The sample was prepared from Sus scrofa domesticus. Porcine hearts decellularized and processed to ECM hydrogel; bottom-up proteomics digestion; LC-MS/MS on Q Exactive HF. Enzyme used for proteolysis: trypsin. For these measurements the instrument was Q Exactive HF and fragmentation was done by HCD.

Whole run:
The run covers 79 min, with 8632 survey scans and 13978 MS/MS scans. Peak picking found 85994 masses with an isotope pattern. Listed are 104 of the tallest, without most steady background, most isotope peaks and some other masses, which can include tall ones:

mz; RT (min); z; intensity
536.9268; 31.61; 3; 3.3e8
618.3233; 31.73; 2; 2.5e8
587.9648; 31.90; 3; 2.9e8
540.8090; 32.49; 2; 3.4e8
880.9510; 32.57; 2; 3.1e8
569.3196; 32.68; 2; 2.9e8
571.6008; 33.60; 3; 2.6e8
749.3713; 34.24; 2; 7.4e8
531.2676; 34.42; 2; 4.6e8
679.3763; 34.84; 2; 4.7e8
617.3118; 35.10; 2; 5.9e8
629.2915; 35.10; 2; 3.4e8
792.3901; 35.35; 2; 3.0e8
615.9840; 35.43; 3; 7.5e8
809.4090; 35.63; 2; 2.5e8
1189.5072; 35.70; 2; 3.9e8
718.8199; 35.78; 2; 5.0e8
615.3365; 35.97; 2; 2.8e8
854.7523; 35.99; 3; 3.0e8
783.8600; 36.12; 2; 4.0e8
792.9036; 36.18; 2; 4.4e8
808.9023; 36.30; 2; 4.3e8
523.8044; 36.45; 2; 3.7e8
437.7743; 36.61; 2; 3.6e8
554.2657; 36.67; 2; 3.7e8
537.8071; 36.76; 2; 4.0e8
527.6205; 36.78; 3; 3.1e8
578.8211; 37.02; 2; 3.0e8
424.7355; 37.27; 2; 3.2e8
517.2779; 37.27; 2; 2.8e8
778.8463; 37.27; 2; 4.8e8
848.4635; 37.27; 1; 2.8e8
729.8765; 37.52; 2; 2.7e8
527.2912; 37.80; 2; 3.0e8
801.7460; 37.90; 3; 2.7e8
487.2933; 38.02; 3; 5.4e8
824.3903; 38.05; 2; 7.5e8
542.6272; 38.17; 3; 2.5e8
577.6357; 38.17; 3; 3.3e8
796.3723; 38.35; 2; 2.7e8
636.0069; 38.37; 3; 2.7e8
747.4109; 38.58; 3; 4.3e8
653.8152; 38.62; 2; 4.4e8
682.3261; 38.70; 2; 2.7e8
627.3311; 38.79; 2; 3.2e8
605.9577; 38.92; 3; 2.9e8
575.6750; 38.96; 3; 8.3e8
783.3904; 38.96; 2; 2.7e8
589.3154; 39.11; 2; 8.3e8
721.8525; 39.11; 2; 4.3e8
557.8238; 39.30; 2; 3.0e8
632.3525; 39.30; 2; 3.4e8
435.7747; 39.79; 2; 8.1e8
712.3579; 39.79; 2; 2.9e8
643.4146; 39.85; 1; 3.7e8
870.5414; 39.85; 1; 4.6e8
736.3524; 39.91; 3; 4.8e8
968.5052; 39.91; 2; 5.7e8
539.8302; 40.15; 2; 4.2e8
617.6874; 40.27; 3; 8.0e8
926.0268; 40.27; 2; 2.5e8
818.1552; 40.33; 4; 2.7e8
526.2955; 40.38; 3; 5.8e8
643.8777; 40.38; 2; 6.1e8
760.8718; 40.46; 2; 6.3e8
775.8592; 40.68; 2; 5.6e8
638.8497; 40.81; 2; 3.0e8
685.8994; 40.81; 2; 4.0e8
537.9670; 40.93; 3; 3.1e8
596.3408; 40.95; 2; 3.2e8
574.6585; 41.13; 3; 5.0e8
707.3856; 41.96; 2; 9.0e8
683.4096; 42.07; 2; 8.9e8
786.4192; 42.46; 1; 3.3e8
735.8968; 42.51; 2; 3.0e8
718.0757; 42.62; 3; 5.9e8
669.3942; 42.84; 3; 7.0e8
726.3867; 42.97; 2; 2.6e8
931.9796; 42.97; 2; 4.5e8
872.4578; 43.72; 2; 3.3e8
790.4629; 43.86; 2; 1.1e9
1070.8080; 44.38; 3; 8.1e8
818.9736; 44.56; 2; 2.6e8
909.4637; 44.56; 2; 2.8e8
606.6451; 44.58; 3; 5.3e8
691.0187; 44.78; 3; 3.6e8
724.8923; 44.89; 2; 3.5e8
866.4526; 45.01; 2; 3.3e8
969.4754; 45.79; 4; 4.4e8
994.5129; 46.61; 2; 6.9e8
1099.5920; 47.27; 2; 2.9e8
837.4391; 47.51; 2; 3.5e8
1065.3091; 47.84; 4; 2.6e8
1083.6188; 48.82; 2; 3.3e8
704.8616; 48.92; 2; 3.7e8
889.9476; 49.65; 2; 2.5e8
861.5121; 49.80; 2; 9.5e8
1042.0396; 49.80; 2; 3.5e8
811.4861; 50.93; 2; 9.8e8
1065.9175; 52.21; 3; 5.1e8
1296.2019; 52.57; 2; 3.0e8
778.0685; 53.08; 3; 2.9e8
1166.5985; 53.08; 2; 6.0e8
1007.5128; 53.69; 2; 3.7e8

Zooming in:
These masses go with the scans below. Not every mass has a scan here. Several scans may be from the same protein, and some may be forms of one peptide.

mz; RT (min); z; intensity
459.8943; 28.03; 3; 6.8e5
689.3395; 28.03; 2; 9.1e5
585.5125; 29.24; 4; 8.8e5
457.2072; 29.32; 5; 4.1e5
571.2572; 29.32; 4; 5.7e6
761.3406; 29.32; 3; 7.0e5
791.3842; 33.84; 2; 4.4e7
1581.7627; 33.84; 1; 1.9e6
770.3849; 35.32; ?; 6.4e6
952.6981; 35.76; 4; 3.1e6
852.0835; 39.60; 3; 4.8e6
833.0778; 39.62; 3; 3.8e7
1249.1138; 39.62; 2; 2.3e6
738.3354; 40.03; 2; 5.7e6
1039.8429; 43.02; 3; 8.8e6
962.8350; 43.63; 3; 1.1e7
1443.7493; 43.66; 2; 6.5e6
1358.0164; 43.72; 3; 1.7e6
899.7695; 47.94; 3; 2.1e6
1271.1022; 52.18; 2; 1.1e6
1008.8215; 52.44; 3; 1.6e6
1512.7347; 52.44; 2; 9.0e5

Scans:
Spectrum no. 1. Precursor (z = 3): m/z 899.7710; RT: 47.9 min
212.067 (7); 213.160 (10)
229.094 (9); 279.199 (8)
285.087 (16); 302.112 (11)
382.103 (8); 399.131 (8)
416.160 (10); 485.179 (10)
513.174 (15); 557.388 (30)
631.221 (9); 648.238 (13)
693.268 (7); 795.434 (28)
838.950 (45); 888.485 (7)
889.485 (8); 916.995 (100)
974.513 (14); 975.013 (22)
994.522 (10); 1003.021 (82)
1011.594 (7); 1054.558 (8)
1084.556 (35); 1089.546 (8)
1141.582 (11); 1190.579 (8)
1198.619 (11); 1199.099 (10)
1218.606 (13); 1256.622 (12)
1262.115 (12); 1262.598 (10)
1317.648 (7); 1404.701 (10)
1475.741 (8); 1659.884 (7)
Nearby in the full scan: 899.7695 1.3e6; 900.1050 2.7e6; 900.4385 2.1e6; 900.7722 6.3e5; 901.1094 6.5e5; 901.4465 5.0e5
Fragment annotation:
557.388 → y4
279.199 → y4^2
795.434 → y13^2
838.950 → y14^2 +S
888.485 → y15^2 +V
916.995 → y16^2 +G
974.513 → y17^2 +D
1003.021 → y18^2 +G
1084.556 → y19^2 +Y
1141.582 → y20^2 +N
302.112 → b2 +WD
416.160 → b3 +N
693.268 → b5 +NY
1262.115 → b22^2
1011.594 → y9-NH3
1659.884 → y14-NH3
994.522 → y18-NH3^2
399.131 → b3-NH3
513.174 → b4-NH3
229.094 → NN internal
975.013 → y17^2 iso1
Putative peptide: WDNNYGDGVSPMFWIGSVDILRR (almost certain, 99%)

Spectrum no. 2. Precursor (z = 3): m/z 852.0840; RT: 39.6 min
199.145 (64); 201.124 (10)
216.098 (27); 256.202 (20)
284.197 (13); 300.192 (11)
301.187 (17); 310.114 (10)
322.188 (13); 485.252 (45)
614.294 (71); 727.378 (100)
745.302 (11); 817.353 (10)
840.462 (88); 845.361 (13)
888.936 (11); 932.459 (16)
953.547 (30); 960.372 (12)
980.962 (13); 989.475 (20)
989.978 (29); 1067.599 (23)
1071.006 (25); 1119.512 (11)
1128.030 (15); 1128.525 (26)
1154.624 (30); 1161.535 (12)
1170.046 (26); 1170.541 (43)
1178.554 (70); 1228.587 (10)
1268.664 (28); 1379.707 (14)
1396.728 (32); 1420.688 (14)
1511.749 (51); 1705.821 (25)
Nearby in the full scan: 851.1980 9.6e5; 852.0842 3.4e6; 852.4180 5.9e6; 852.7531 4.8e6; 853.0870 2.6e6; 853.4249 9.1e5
Fragment annotation:
322.188 → y2 +FR
485.252 → y3 +Y
614.294 → y4 +E
727.378 → y5 +I
840.462 → y6 +L
953.547 → y7 +L
1067.599 → y8 +N
1154.624 → y9 +S
1268.664 → y10 +N
1396.728 → y11 +Q
1511.749 → y12 +D
1705.821 → y13 +H[Carbamidomethyl]
888.936 → y14^2 +A
932.459 → y15^2 +S
989.475 → y16^2 +N
1071.006 → y17^2 +Y
1128.030 → y18^2 +N
1178.554 → y19^2 +T
199.145 → b2 +VV
300.192 → b3 +T
1379.707 → y11-NH3
980.962 → y16-NH3^2
1119.512 → y18-NH3^2
1170.046 → y19-NH3^2
201.124 → VT internal
216.098 → TN internal
310.114 → H[Carbamidomethyl]D internal
989.978 → y16^2 iso1
1128.525 → y18^2 iso1
1170.541 → y19-NH3^2 iso1
Putative peptide: VVTNYNSAH[Carbamidomethyl]DQNSNLLIEYFR (highly likely, 90%)

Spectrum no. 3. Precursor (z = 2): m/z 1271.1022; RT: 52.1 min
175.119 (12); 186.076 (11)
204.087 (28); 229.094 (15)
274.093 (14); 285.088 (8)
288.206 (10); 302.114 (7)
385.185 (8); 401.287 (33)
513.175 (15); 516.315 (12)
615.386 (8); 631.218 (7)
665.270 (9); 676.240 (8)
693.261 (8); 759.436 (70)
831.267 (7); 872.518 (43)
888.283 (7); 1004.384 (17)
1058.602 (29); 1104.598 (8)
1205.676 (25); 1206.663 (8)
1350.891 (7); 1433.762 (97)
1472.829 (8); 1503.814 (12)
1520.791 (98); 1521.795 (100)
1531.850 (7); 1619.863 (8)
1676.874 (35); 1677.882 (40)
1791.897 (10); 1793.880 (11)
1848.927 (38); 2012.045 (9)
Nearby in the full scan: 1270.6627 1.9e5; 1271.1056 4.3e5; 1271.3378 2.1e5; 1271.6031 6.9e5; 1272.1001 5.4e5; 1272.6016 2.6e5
Relative to scan 1, this peptide measures about 156.10 Da lighter. Shared peaks include scan 1's b2 and b5. Shifted by that mass: that scan's y4 to 401.287 (y3 here).
Fragment annotation:
175.119 → y1 +R
288.206 → y2 +L
401.287 → y3 +I
516.315 → y4 +D
615.386 → y5 +V
759.436 → y7 +GS
872.518 → y8 +I
1058.602 → y9 +W
1205.676 → y10 +F
1433.762 → y12 +PM
1520.791 → y13 +S
1619.863 → y14 +V
1676.874 → y15 +G
1791.897 → y16 +D
1848.927 → y17 +G
302.114 → b2 +WD
693.261 → b5 +NNY
513.175 → b4-NH3
676.240 → b5-NH3
1004.384 → b9-NH3
665.270 → a5
229.094 → NN internal
1521.795 → y13 iso1
1677.882 → y15 iso1
Putative peptide: WDNNYGDGVSPMFWIGSVDILR (almost certain, 99%)

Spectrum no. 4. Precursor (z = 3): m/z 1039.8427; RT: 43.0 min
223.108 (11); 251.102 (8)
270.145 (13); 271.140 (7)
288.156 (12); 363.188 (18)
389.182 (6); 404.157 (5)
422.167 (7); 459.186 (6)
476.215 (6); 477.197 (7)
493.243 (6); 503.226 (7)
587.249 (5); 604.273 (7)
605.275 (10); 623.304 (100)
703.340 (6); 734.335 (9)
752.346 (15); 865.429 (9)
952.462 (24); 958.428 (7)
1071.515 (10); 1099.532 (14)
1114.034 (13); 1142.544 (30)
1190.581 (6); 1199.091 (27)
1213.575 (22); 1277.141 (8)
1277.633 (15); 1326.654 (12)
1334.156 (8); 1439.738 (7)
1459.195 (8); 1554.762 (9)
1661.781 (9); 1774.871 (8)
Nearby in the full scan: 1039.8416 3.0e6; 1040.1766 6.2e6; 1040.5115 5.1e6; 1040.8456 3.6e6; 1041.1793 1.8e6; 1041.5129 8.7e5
Fragment annotation:
363.188 → y3 +SEK
623.304 → y5 +PY
752.346 → y6 +E
865.429 → y7 +L
952.462 → y8 +S
1099.532 → y9 +F
1213.575 → y10 +N
1326.654 → y11 +L
1439.738 → y12 +L
1554.762 → y13 +D
1114.034 → y19^2
1142.544 → y20^2 +G
1199.091 → y21^2 +L
1277.141 → y23^2 +GV
1334.156 → y24^2 +N
1459.195 → y26^2 +SY
288.156 → b3 +TVS
734.335 → y6-H2O
1190.581 → y21-NH3^2
270.145 → b3-H2O
604.273 → b6-H2O
703.340 → b7-H2O
223.108 → SY-CO internal
251.102 → SY internal
271.140 → NGV internal
422.167 → SYNG internal
477.197 → EPYS internal
1277.633 → y23^2 iso1
Putative peptide: TVSYNGVLGPEC[Carbamidomethyl]GTKDLLNFSLEPYSEK (almost certain, 99%)

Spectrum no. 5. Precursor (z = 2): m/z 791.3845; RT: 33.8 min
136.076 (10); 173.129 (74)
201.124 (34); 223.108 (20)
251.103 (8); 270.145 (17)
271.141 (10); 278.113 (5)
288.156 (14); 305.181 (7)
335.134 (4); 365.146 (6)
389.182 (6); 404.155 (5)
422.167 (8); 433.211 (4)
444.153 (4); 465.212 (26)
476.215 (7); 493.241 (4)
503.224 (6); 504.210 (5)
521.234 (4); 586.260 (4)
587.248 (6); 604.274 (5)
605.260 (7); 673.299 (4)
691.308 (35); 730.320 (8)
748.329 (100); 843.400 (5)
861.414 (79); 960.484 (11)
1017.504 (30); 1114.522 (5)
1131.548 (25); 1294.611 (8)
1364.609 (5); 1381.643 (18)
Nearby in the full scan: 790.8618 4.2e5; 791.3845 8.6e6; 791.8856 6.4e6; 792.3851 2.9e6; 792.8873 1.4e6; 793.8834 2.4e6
Fragment annotation:
305.181 → y3 +GTK
465.212 → y4 +C[Carbamidomethyl]
691.308 → y6 +PE
748.329 → y7 +G
861.414 → y8 +L
960.484 → y9 +V
1017.504 → y10 +G
1131.548 → y11 +N
1294.611 → y12 +Y
1381.643 → y13 +S
201.124 → b2 +TV
288.156 → b3 +S
673.299 → y6-H2O
730.320 → y7-H2O
843.400 → y8-H2O
1114.522 → y11-NH3
1364.609 → y13-NH3
270.145 → b3-H2O
433.211 → b4-H2O
604.274 → b6-H2O
605.260 → b6-NH3
173.129 → a2
223.108 → SY-CO internal
251.103 → SY internal
271.141 → NGV internal
278.113 → YN internal
335.134 → YNG internal
365.146 → SYN internal
422.167 → SYNG internal
444.153 → GPEC[Carbamidomethyl] internal
136.076 → immonium Y
Putative peptide: TVSYNGVLGPEC[Carbamidomethyl]GTK (almost certain, 99%)

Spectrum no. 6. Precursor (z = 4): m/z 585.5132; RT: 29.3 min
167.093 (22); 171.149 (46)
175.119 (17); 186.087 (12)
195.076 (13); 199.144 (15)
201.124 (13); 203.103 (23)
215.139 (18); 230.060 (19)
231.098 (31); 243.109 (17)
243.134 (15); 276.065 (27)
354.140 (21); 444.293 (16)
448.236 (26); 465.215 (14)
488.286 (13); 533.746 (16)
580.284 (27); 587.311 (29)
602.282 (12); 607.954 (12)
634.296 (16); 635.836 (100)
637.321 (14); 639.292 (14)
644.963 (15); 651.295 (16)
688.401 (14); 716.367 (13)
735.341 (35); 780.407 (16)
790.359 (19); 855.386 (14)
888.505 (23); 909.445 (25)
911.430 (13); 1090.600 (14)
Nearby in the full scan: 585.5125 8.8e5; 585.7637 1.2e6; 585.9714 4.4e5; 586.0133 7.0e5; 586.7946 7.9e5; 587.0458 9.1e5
Fragment annotation:
175.119 → y1 +R
448.236 → y3 +LC[Carbamidomethyl]
634.296 → y5 +AD
735.341 → y6 +T
465.215 → y7^2 +H[Carbamidomethyl]
533.746 → y8^2 +H
790.359 → y13^2
911.430 → y15^2 +LE
607.954 → y15^3
276.065 → b2 +C[Carbamidomethyl]D
243.109 → ANG internal
Putative peptide: C[Carbamidomethyl]DLELEANGRDHH[Carbamidomethyl]TADLC[Carbamidomethyl]R (more likely than not, 75%) or C[Carbamidomethyl]DLELEANGRDH[Carbamidomethyl]HTADLC[Carbamidomethyl]R (less likely, 15%)
The fragments leave the site open.

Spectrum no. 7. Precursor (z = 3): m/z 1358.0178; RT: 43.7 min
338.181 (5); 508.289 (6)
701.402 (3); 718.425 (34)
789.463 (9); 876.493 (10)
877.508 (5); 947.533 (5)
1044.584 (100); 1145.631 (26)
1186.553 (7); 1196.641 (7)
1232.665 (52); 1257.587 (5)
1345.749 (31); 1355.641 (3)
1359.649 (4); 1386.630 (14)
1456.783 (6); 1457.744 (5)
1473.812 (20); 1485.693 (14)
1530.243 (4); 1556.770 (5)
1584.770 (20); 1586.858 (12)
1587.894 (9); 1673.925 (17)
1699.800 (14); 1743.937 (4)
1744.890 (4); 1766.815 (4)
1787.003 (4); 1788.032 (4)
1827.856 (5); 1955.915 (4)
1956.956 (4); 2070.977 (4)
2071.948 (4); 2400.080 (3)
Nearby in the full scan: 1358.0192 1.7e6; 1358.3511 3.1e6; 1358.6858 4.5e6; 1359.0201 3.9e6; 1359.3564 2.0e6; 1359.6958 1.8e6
Fragment annotation:
338.181 → y2 +YR
508.289 → y4 +GL
718.425 → y6 +PI
789.463 → y7 +A
876.493 → y8 +S
947.533 → y9 +A
1044.584 → y10 +P
1145.631 → y11 +T
1232.665 → y12 +S
1345.749 → y13 +L
1473.812 → y14 +Q
1673.925 → y16 +SL
1787.003 → y17 +L
1186.553 → b11
1257.587 → b12 +A
1386.630 → b13 +E
1485.693 → b14 +V
1584.770 → b15 +V
1699.800 → b16 +D
1827.856 → b17 +Q
1955.915 → b18 +Q
701.402 → y6-NH3
1456.783 → y14-NH3
1355.641 → b25-NH3^2
1556.770 → a15
Putative peptide: LSDAAEEGAWRAEVVDQQDNTLSLQLSTPASAPIGLYR (almost certain, 99%)

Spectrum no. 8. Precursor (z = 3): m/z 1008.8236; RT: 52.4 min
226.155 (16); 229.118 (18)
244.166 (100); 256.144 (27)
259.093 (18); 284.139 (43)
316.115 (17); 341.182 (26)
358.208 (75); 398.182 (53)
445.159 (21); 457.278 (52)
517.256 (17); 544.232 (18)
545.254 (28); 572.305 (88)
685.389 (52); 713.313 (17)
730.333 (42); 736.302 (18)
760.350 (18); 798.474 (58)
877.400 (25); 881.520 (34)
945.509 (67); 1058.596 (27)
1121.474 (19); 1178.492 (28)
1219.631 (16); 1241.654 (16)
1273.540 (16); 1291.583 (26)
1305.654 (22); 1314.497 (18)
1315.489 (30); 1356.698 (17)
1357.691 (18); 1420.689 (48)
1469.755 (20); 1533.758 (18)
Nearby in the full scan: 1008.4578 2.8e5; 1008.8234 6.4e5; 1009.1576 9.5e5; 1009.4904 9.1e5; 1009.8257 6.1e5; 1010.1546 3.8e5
Fragment annotation:
244.166 → y2 +PK
358.208 → y3 +N
457.278 → y4 +V
572.305 → y5 +D
685.389 → y6 +L
798.474 → y7 +L
945.509 → y8 +M[Oxidation]
1058.596 → y9 +L
1305.654 → y11 +SC[Carbamidomethyl]
1420.689 → y12 +D
1533.758 → y13 +L
226.155 → y2-H2O
341.182 → y3-NH3
1241.654 → y11-CH4SO
229.118 → LD internal
256.144 → PW-CO internal
284.139 → PW internal
398.182 → PWN internal
545.254 → PWNF internal
730.333 → PWNFGQ internal
Putative peptide: SIPWNFGQFEDGILDSC[Carbamidomethyl]LM[Oxidation]LLDVNPK (highly likely, 90%)

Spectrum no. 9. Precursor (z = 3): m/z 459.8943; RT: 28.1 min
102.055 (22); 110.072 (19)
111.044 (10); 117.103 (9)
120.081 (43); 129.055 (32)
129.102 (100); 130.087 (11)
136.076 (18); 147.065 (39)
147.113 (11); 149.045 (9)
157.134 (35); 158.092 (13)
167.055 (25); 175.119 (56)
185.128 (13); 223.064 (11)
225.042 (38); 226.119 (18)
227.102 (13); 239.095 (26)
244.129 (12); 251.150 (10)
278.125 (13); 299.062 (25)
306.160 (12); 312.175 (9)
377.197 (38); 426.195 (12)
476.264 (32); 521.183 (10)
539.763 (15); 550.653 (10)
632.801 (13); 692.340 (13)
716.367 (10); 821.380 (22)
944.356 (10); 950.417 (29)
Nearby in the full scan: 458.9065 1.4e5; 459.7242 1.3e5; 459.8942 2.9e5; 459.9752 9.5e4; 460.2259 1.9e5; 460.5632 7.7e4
Fragment annotation:
175.119 → y1 +R
306.160 → y2 +M
377.197 → y3 +A
476.264 → y4 +V
692.340 → y6 +SE
821.380 → y7 +E
950.417 → y8 +E
539.763 → y9^2 +K
632.801 → y11^2 +AD
185.128 → b2 +LA
158.092 → y1-NH3
157.134 → a2
102.055 → immonium E
Putative peptide: LADKEESEVAMR (almost certain, 99%)

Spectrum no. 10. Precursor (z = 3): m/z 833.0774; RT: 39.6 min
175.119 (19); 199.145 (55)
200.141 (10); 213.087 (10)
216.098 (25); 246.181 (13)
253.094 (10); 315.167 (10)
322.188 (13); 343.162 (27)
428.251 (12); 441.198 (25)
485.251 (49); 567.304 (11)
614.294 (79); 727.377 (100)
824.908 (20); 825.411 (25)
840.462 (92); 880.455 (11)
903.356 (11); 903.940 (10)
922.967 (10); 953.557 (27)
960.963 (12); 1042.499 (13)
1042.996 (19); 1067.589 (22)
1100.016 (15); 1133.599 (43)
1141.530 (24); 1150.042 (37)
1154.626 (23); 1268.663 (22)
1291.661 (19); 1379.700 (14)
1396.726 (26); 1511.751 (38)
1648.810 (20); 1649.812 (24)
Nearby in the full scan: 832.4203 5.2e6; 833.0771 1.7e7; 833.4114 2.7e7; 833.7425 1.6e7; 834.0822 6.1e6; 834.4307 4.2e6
Against scan 2, the neutral mass is about 57.02 Da lighter. Shared peaks include scan 2's y4, y5, y6, y8, y9, y10, y11 and y12. Shifted by that mass, divided by the ion's charge: that scan's y13 to 1648.810, y15^2 to 903.940, y16^2 to 960.963, y17^2 to 1042.499, y19^2 to 1150.042.
Fragment annotation:
175.119 → y1 +R
322.188 → y2 +F
485.251 → y3 +Y
614.294 → y4 +E
727.377 → y5 +I
840.462 → y6 +L
1067.589 → y8 +NL
1154.626 → y9 +S
1268.663 → y10 +N
1396.726 → y11 +Q
1511.751 → y12 +D
1648.810 → y13 +H
824.908 → y13^2
903.940 → y15^2 +SA
960.963 → y16^2 +N
1042.499 → y17^2 +Y
1150.042 → y19^2 +TN
199.145 → b2 +VV
1379.700 → y11-NH3
1141.530 → y19-NH3^2
216.098 → TN internal
253.094 → HD internal
315.167 → VTN internal
428.251 → SNLL internal
825.411 → y13^2 iso1
1042.996 → y17^2 iso1
1649.812 → y13 iso1
Putative peptide: VVTNYNSAHDQNSNLLIEYFR (almost certain, 99%)
Likely interfering peptide: LGGDIQAPDLDISAPGVHVEGPDVK (3+), giving y2 246.181, b4 343.162, y8 880.455, y11 1133.599, y13 1291.661

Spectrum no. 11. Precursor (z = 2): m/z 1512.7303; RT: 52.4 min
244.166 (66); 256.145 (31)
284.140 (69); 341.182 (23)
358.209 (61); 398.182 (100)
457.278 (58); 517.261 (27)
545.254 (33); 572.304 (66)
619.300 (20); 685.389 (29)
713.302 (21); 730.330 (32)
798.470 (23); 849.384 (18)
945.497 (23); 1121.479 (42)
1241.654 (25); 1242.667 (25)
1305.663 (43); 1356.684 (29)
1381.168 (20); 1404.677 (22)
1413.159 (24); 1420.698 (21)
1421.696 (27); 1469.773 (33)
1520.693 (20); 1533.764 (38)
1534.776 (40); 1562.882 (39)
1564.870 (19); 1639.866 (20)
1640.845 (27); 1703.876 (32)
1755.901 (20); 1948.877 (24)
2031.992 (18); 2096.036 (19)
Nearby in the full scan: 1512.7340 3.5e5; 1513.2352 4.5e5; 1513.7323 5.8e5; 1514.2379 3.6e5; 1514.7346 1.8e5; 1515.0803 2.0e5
The same neutral mass as scan 8, at another charge and at about the same time. The peaks in common include scan 8's y3, y4, y5, y6, y7, y11, y12 and y13.
Fragment annotation:
244.166 → y2 +PK
358.209 → y3 +N
457.278 → y4 +V
572.304 → y5 +D
685.389 → y6 +L
798.470 → y7 +L
1305.663 → y11
1420.698 → y12 +D
1533.764 → y13 +L
1703.876 → y15 +GI
341.182 → y3-NH3
1241.654 → y11-CH4SO
1356.684 → y12-CH4SO
1469.773 → y13-CH4SO
1639.866 → y15-CH4SO
1948.877 → b17-H2O
398.182 → PWN internal
545.254 → PWNF internal
730.330 → PWNFGQ internal
1242.667 → y11-CH4SO iso1
1421.696 → y12 iso1
1534.776 → y13 iso1
Putative peptide: SIPWNFGQFEDGILDSC[Carbamidomethyl]LM[Oxidation]LLDVNPK (highly likely, 90%)

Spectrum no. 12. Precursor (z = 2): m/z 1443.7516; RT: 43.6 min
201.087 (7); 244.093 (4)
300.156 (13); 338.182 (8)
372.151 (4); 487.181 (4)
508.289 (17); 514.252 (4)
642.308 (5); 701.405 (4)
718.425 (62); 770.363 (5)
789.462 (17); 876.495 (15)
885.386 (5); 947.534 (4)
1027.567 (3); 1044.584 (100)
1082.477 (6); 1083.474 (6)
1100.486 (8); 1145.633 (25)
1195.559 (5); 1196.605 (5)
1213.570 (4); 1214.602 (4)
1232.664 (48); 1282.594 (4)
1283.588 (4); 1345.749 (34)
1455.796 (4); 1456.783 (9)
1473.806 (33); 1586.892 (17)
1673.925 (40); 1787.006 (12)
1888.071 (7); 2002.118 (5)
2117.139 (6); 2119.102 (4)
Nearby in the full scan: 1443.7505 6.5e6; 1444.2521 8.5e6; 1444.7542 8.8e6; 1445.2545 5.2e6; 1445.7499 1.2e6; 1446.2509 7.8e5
Compared with scan 7, the neutral mass is about 1185.54 Da lighter. Recurring here: scan 7's y9, y10, y11, y12, y13, y14, y16 and y17. Shifted by that mass: scan 7's b13 to 201.087 (b2 here), b14 to 300.156 (b3 here), b16 to 514.252 (b5 here), b17 to 642.308 (b6 here), b18 to 770.363 (b7 here).
Fragment annotation:
338.182 → y2 +YR
508.289 → y4 +GL
718.425 → y6 +PI
789.462 → y7 +A
876.495 → y8 +S
947.534 → y9 +A
1044.584 → y10 +P
1145.633 → y11 +T
1232.664 → y12 +S
1345.749 → y13 +L
1473.806 → y14 +Q
1586.892 → y15 +L
1673.925 → y16 +S
1787.006 → y17 +L
1888.071 → y18 +T
2117.139 → y20 +DN
201.087 → b2 +AE
300.156 → b3 +V
514.252 → b5 +VD
642.308 → b6 +Q
770.363 → b7 +Q
1100.486 → b10 +DNT
1213.570 → b11 +L
701.405 → y6-NH3
1027.567 → y10-NH3
1455.796 → y14-H2O
1456.783 → y14-NH3
1082.477 → b10-H2O
1195.559 → b11-H2O
1282.594 → b12-H2O
1283.588 → b12-NH3
244.093 → DQ internal
372.151 → DQQ internal
487.181 → DQQD internal
1083.474 → b10-H2O iso1
Putative peptide: AEVVDQQDNTLSLQLSTPASAPIGLYR (almost certain, 99%)

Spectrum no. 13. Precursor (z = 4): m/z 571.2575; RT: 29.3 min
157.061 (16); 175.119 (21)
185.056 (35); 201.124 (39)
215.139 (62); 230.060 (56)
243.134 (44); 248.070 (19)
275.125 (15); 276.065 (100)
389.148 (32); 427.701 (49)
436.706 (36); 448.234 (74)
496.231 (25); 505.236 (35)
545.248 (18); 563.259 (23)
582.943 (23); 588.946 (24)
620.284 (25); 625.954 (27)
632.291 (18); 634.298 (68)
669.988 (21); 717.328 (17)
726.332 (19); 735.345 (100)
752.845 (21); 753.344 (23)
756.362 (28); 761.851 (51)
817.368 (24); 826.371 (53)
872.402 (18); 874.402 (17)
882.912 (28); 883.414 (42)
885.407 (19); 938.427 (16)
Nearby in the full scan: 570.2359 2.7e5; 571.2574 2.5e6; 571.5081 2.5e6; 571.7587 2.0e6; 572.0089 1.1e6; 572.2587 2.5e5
Fragment annotation:
175.119 → y1 +R
448.234 → y3 +LC[Carbamidomethyl]
563.259 → y4 +D
634.298 → y5 +A
735.345 → y6 +T
872.402 → y7 +H
436.706 → y7^2
505.236 → y8^2 +H
726.332 → y12^2
761.851 → y13^2 +A
826.371 → y14^2 +E
882.912 → y15^2 +L
588.946 → y15^3
276.065 → b2 +C[Carbamidomethyl]D
389.148 → b3 +L
545.248 → y4-H2O
427.701 → y7-H2O^2
496.231 → y8-H2O^2
632.291 → y10-NH3^2
752.845 → y13-H2O^2
753.344 → y13-NH3^2
817.368 → y14-H2O^2
874.402 → y15-NH3^2
938.427 → y16-H2O^2
248.070 → a2
215.139 → LE-CO internal
243.134 → LE internal
275.125 → HH internal
883.414 → y15^2 iso1
Putative peptide: C[Carbamidomethyl]DLELEANGRDHHTADLC[Carbamidomethyl]R (almost certain, 99%)

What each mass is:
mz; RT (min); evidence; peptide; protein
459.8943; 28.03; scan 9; LADKEESEVAMR; TGM2
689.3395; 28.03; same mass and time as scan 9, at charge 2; LADKEESEVAMR; TGM2
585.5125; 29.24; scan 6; C[Carbamidomethyl]DLELEANGRDHH[Carbamidomethyl]TADLC[Carbamidomethyl]R (site uncertain); TGM2
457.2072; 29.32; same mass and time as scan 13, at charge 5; C[Carbamidomethyl]DLELEANGRDHHTADLC[Carbamidomethyl]R; TGM2
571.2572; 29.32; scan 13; C[Carbamidomethyl]DLELEANGRDHHTADLC[Carbamidomethyl]R; TGM2
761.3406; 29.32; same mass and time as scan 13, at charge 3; C[Carbamidomethyl]DLELEANGRDHHTADLC[Carbamidomethyl]R; TGM2
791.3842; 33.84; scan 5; TVSYNGVLGPEC[Carbamidomethyl]GTK; TGM2
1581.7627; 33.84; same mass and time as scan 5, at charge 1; TVSYNGVLGPEC[Carbamidomethyl]GTK; TGM2
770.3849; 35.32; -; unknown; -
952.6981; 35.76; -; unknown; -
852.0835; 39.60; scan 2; VVTNYNSAH[Carbamidomethyl]DQNSNLLIEYFR; TGM2
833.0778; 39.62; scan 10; VVTNYNSAHDQNSNLLIEYFR; TGM2
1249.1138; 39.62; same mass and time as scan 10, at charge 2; VVTNYNSAHDQNSNLLIEYFR; TGM2
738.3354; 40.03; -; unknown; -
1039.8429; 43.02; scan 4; TVSYNGVLGPEC[Carbamidomethyl]GTKDLLNFSLEPYSEK; TGM2
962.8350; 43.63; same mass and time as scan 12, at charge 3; AEVVDQQDNTLSLQLSTPASAPIGLYR; TGM2
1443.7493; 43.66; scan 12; AEVVDQQDNTLSLQLSTPASAPIGLYR; TGM2
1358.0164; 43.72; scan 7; LSDAAEEGAWRAEVVDQQDNTLSLQLSTPASAPIGLYR; TGM2
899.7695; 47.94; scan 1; WDNNYGDGVSPMFWIGSVDILRR; TGM2
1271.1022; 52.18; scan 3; WDNNYGDGVSPMFWIGSVDILR; TGM2
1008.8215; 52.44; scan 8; SIPWNFGQFEDGILDSC[Carbamidomethyl]LM[Oxidation]LLDVNPK; TGM2
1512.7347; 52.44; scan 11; SIPWNFGQFEDGILDSC[Carbamidomethyl]LM[Oxidation]LLDVNPK; TGM2

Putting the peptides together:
- Scans 1, 2, 3, 4, 5, 6, 7, 8, 9, 10, 11, 12 and 13: 10 peptides of Protein-glutamine gamma-glutamyltransferase 2 (TGM2, A0A0B8RZZ6). These scans cover residues 10-28, 79-116, 177-202, 241-263, 297-317, 465-476 and 513-540 of its 687 residues.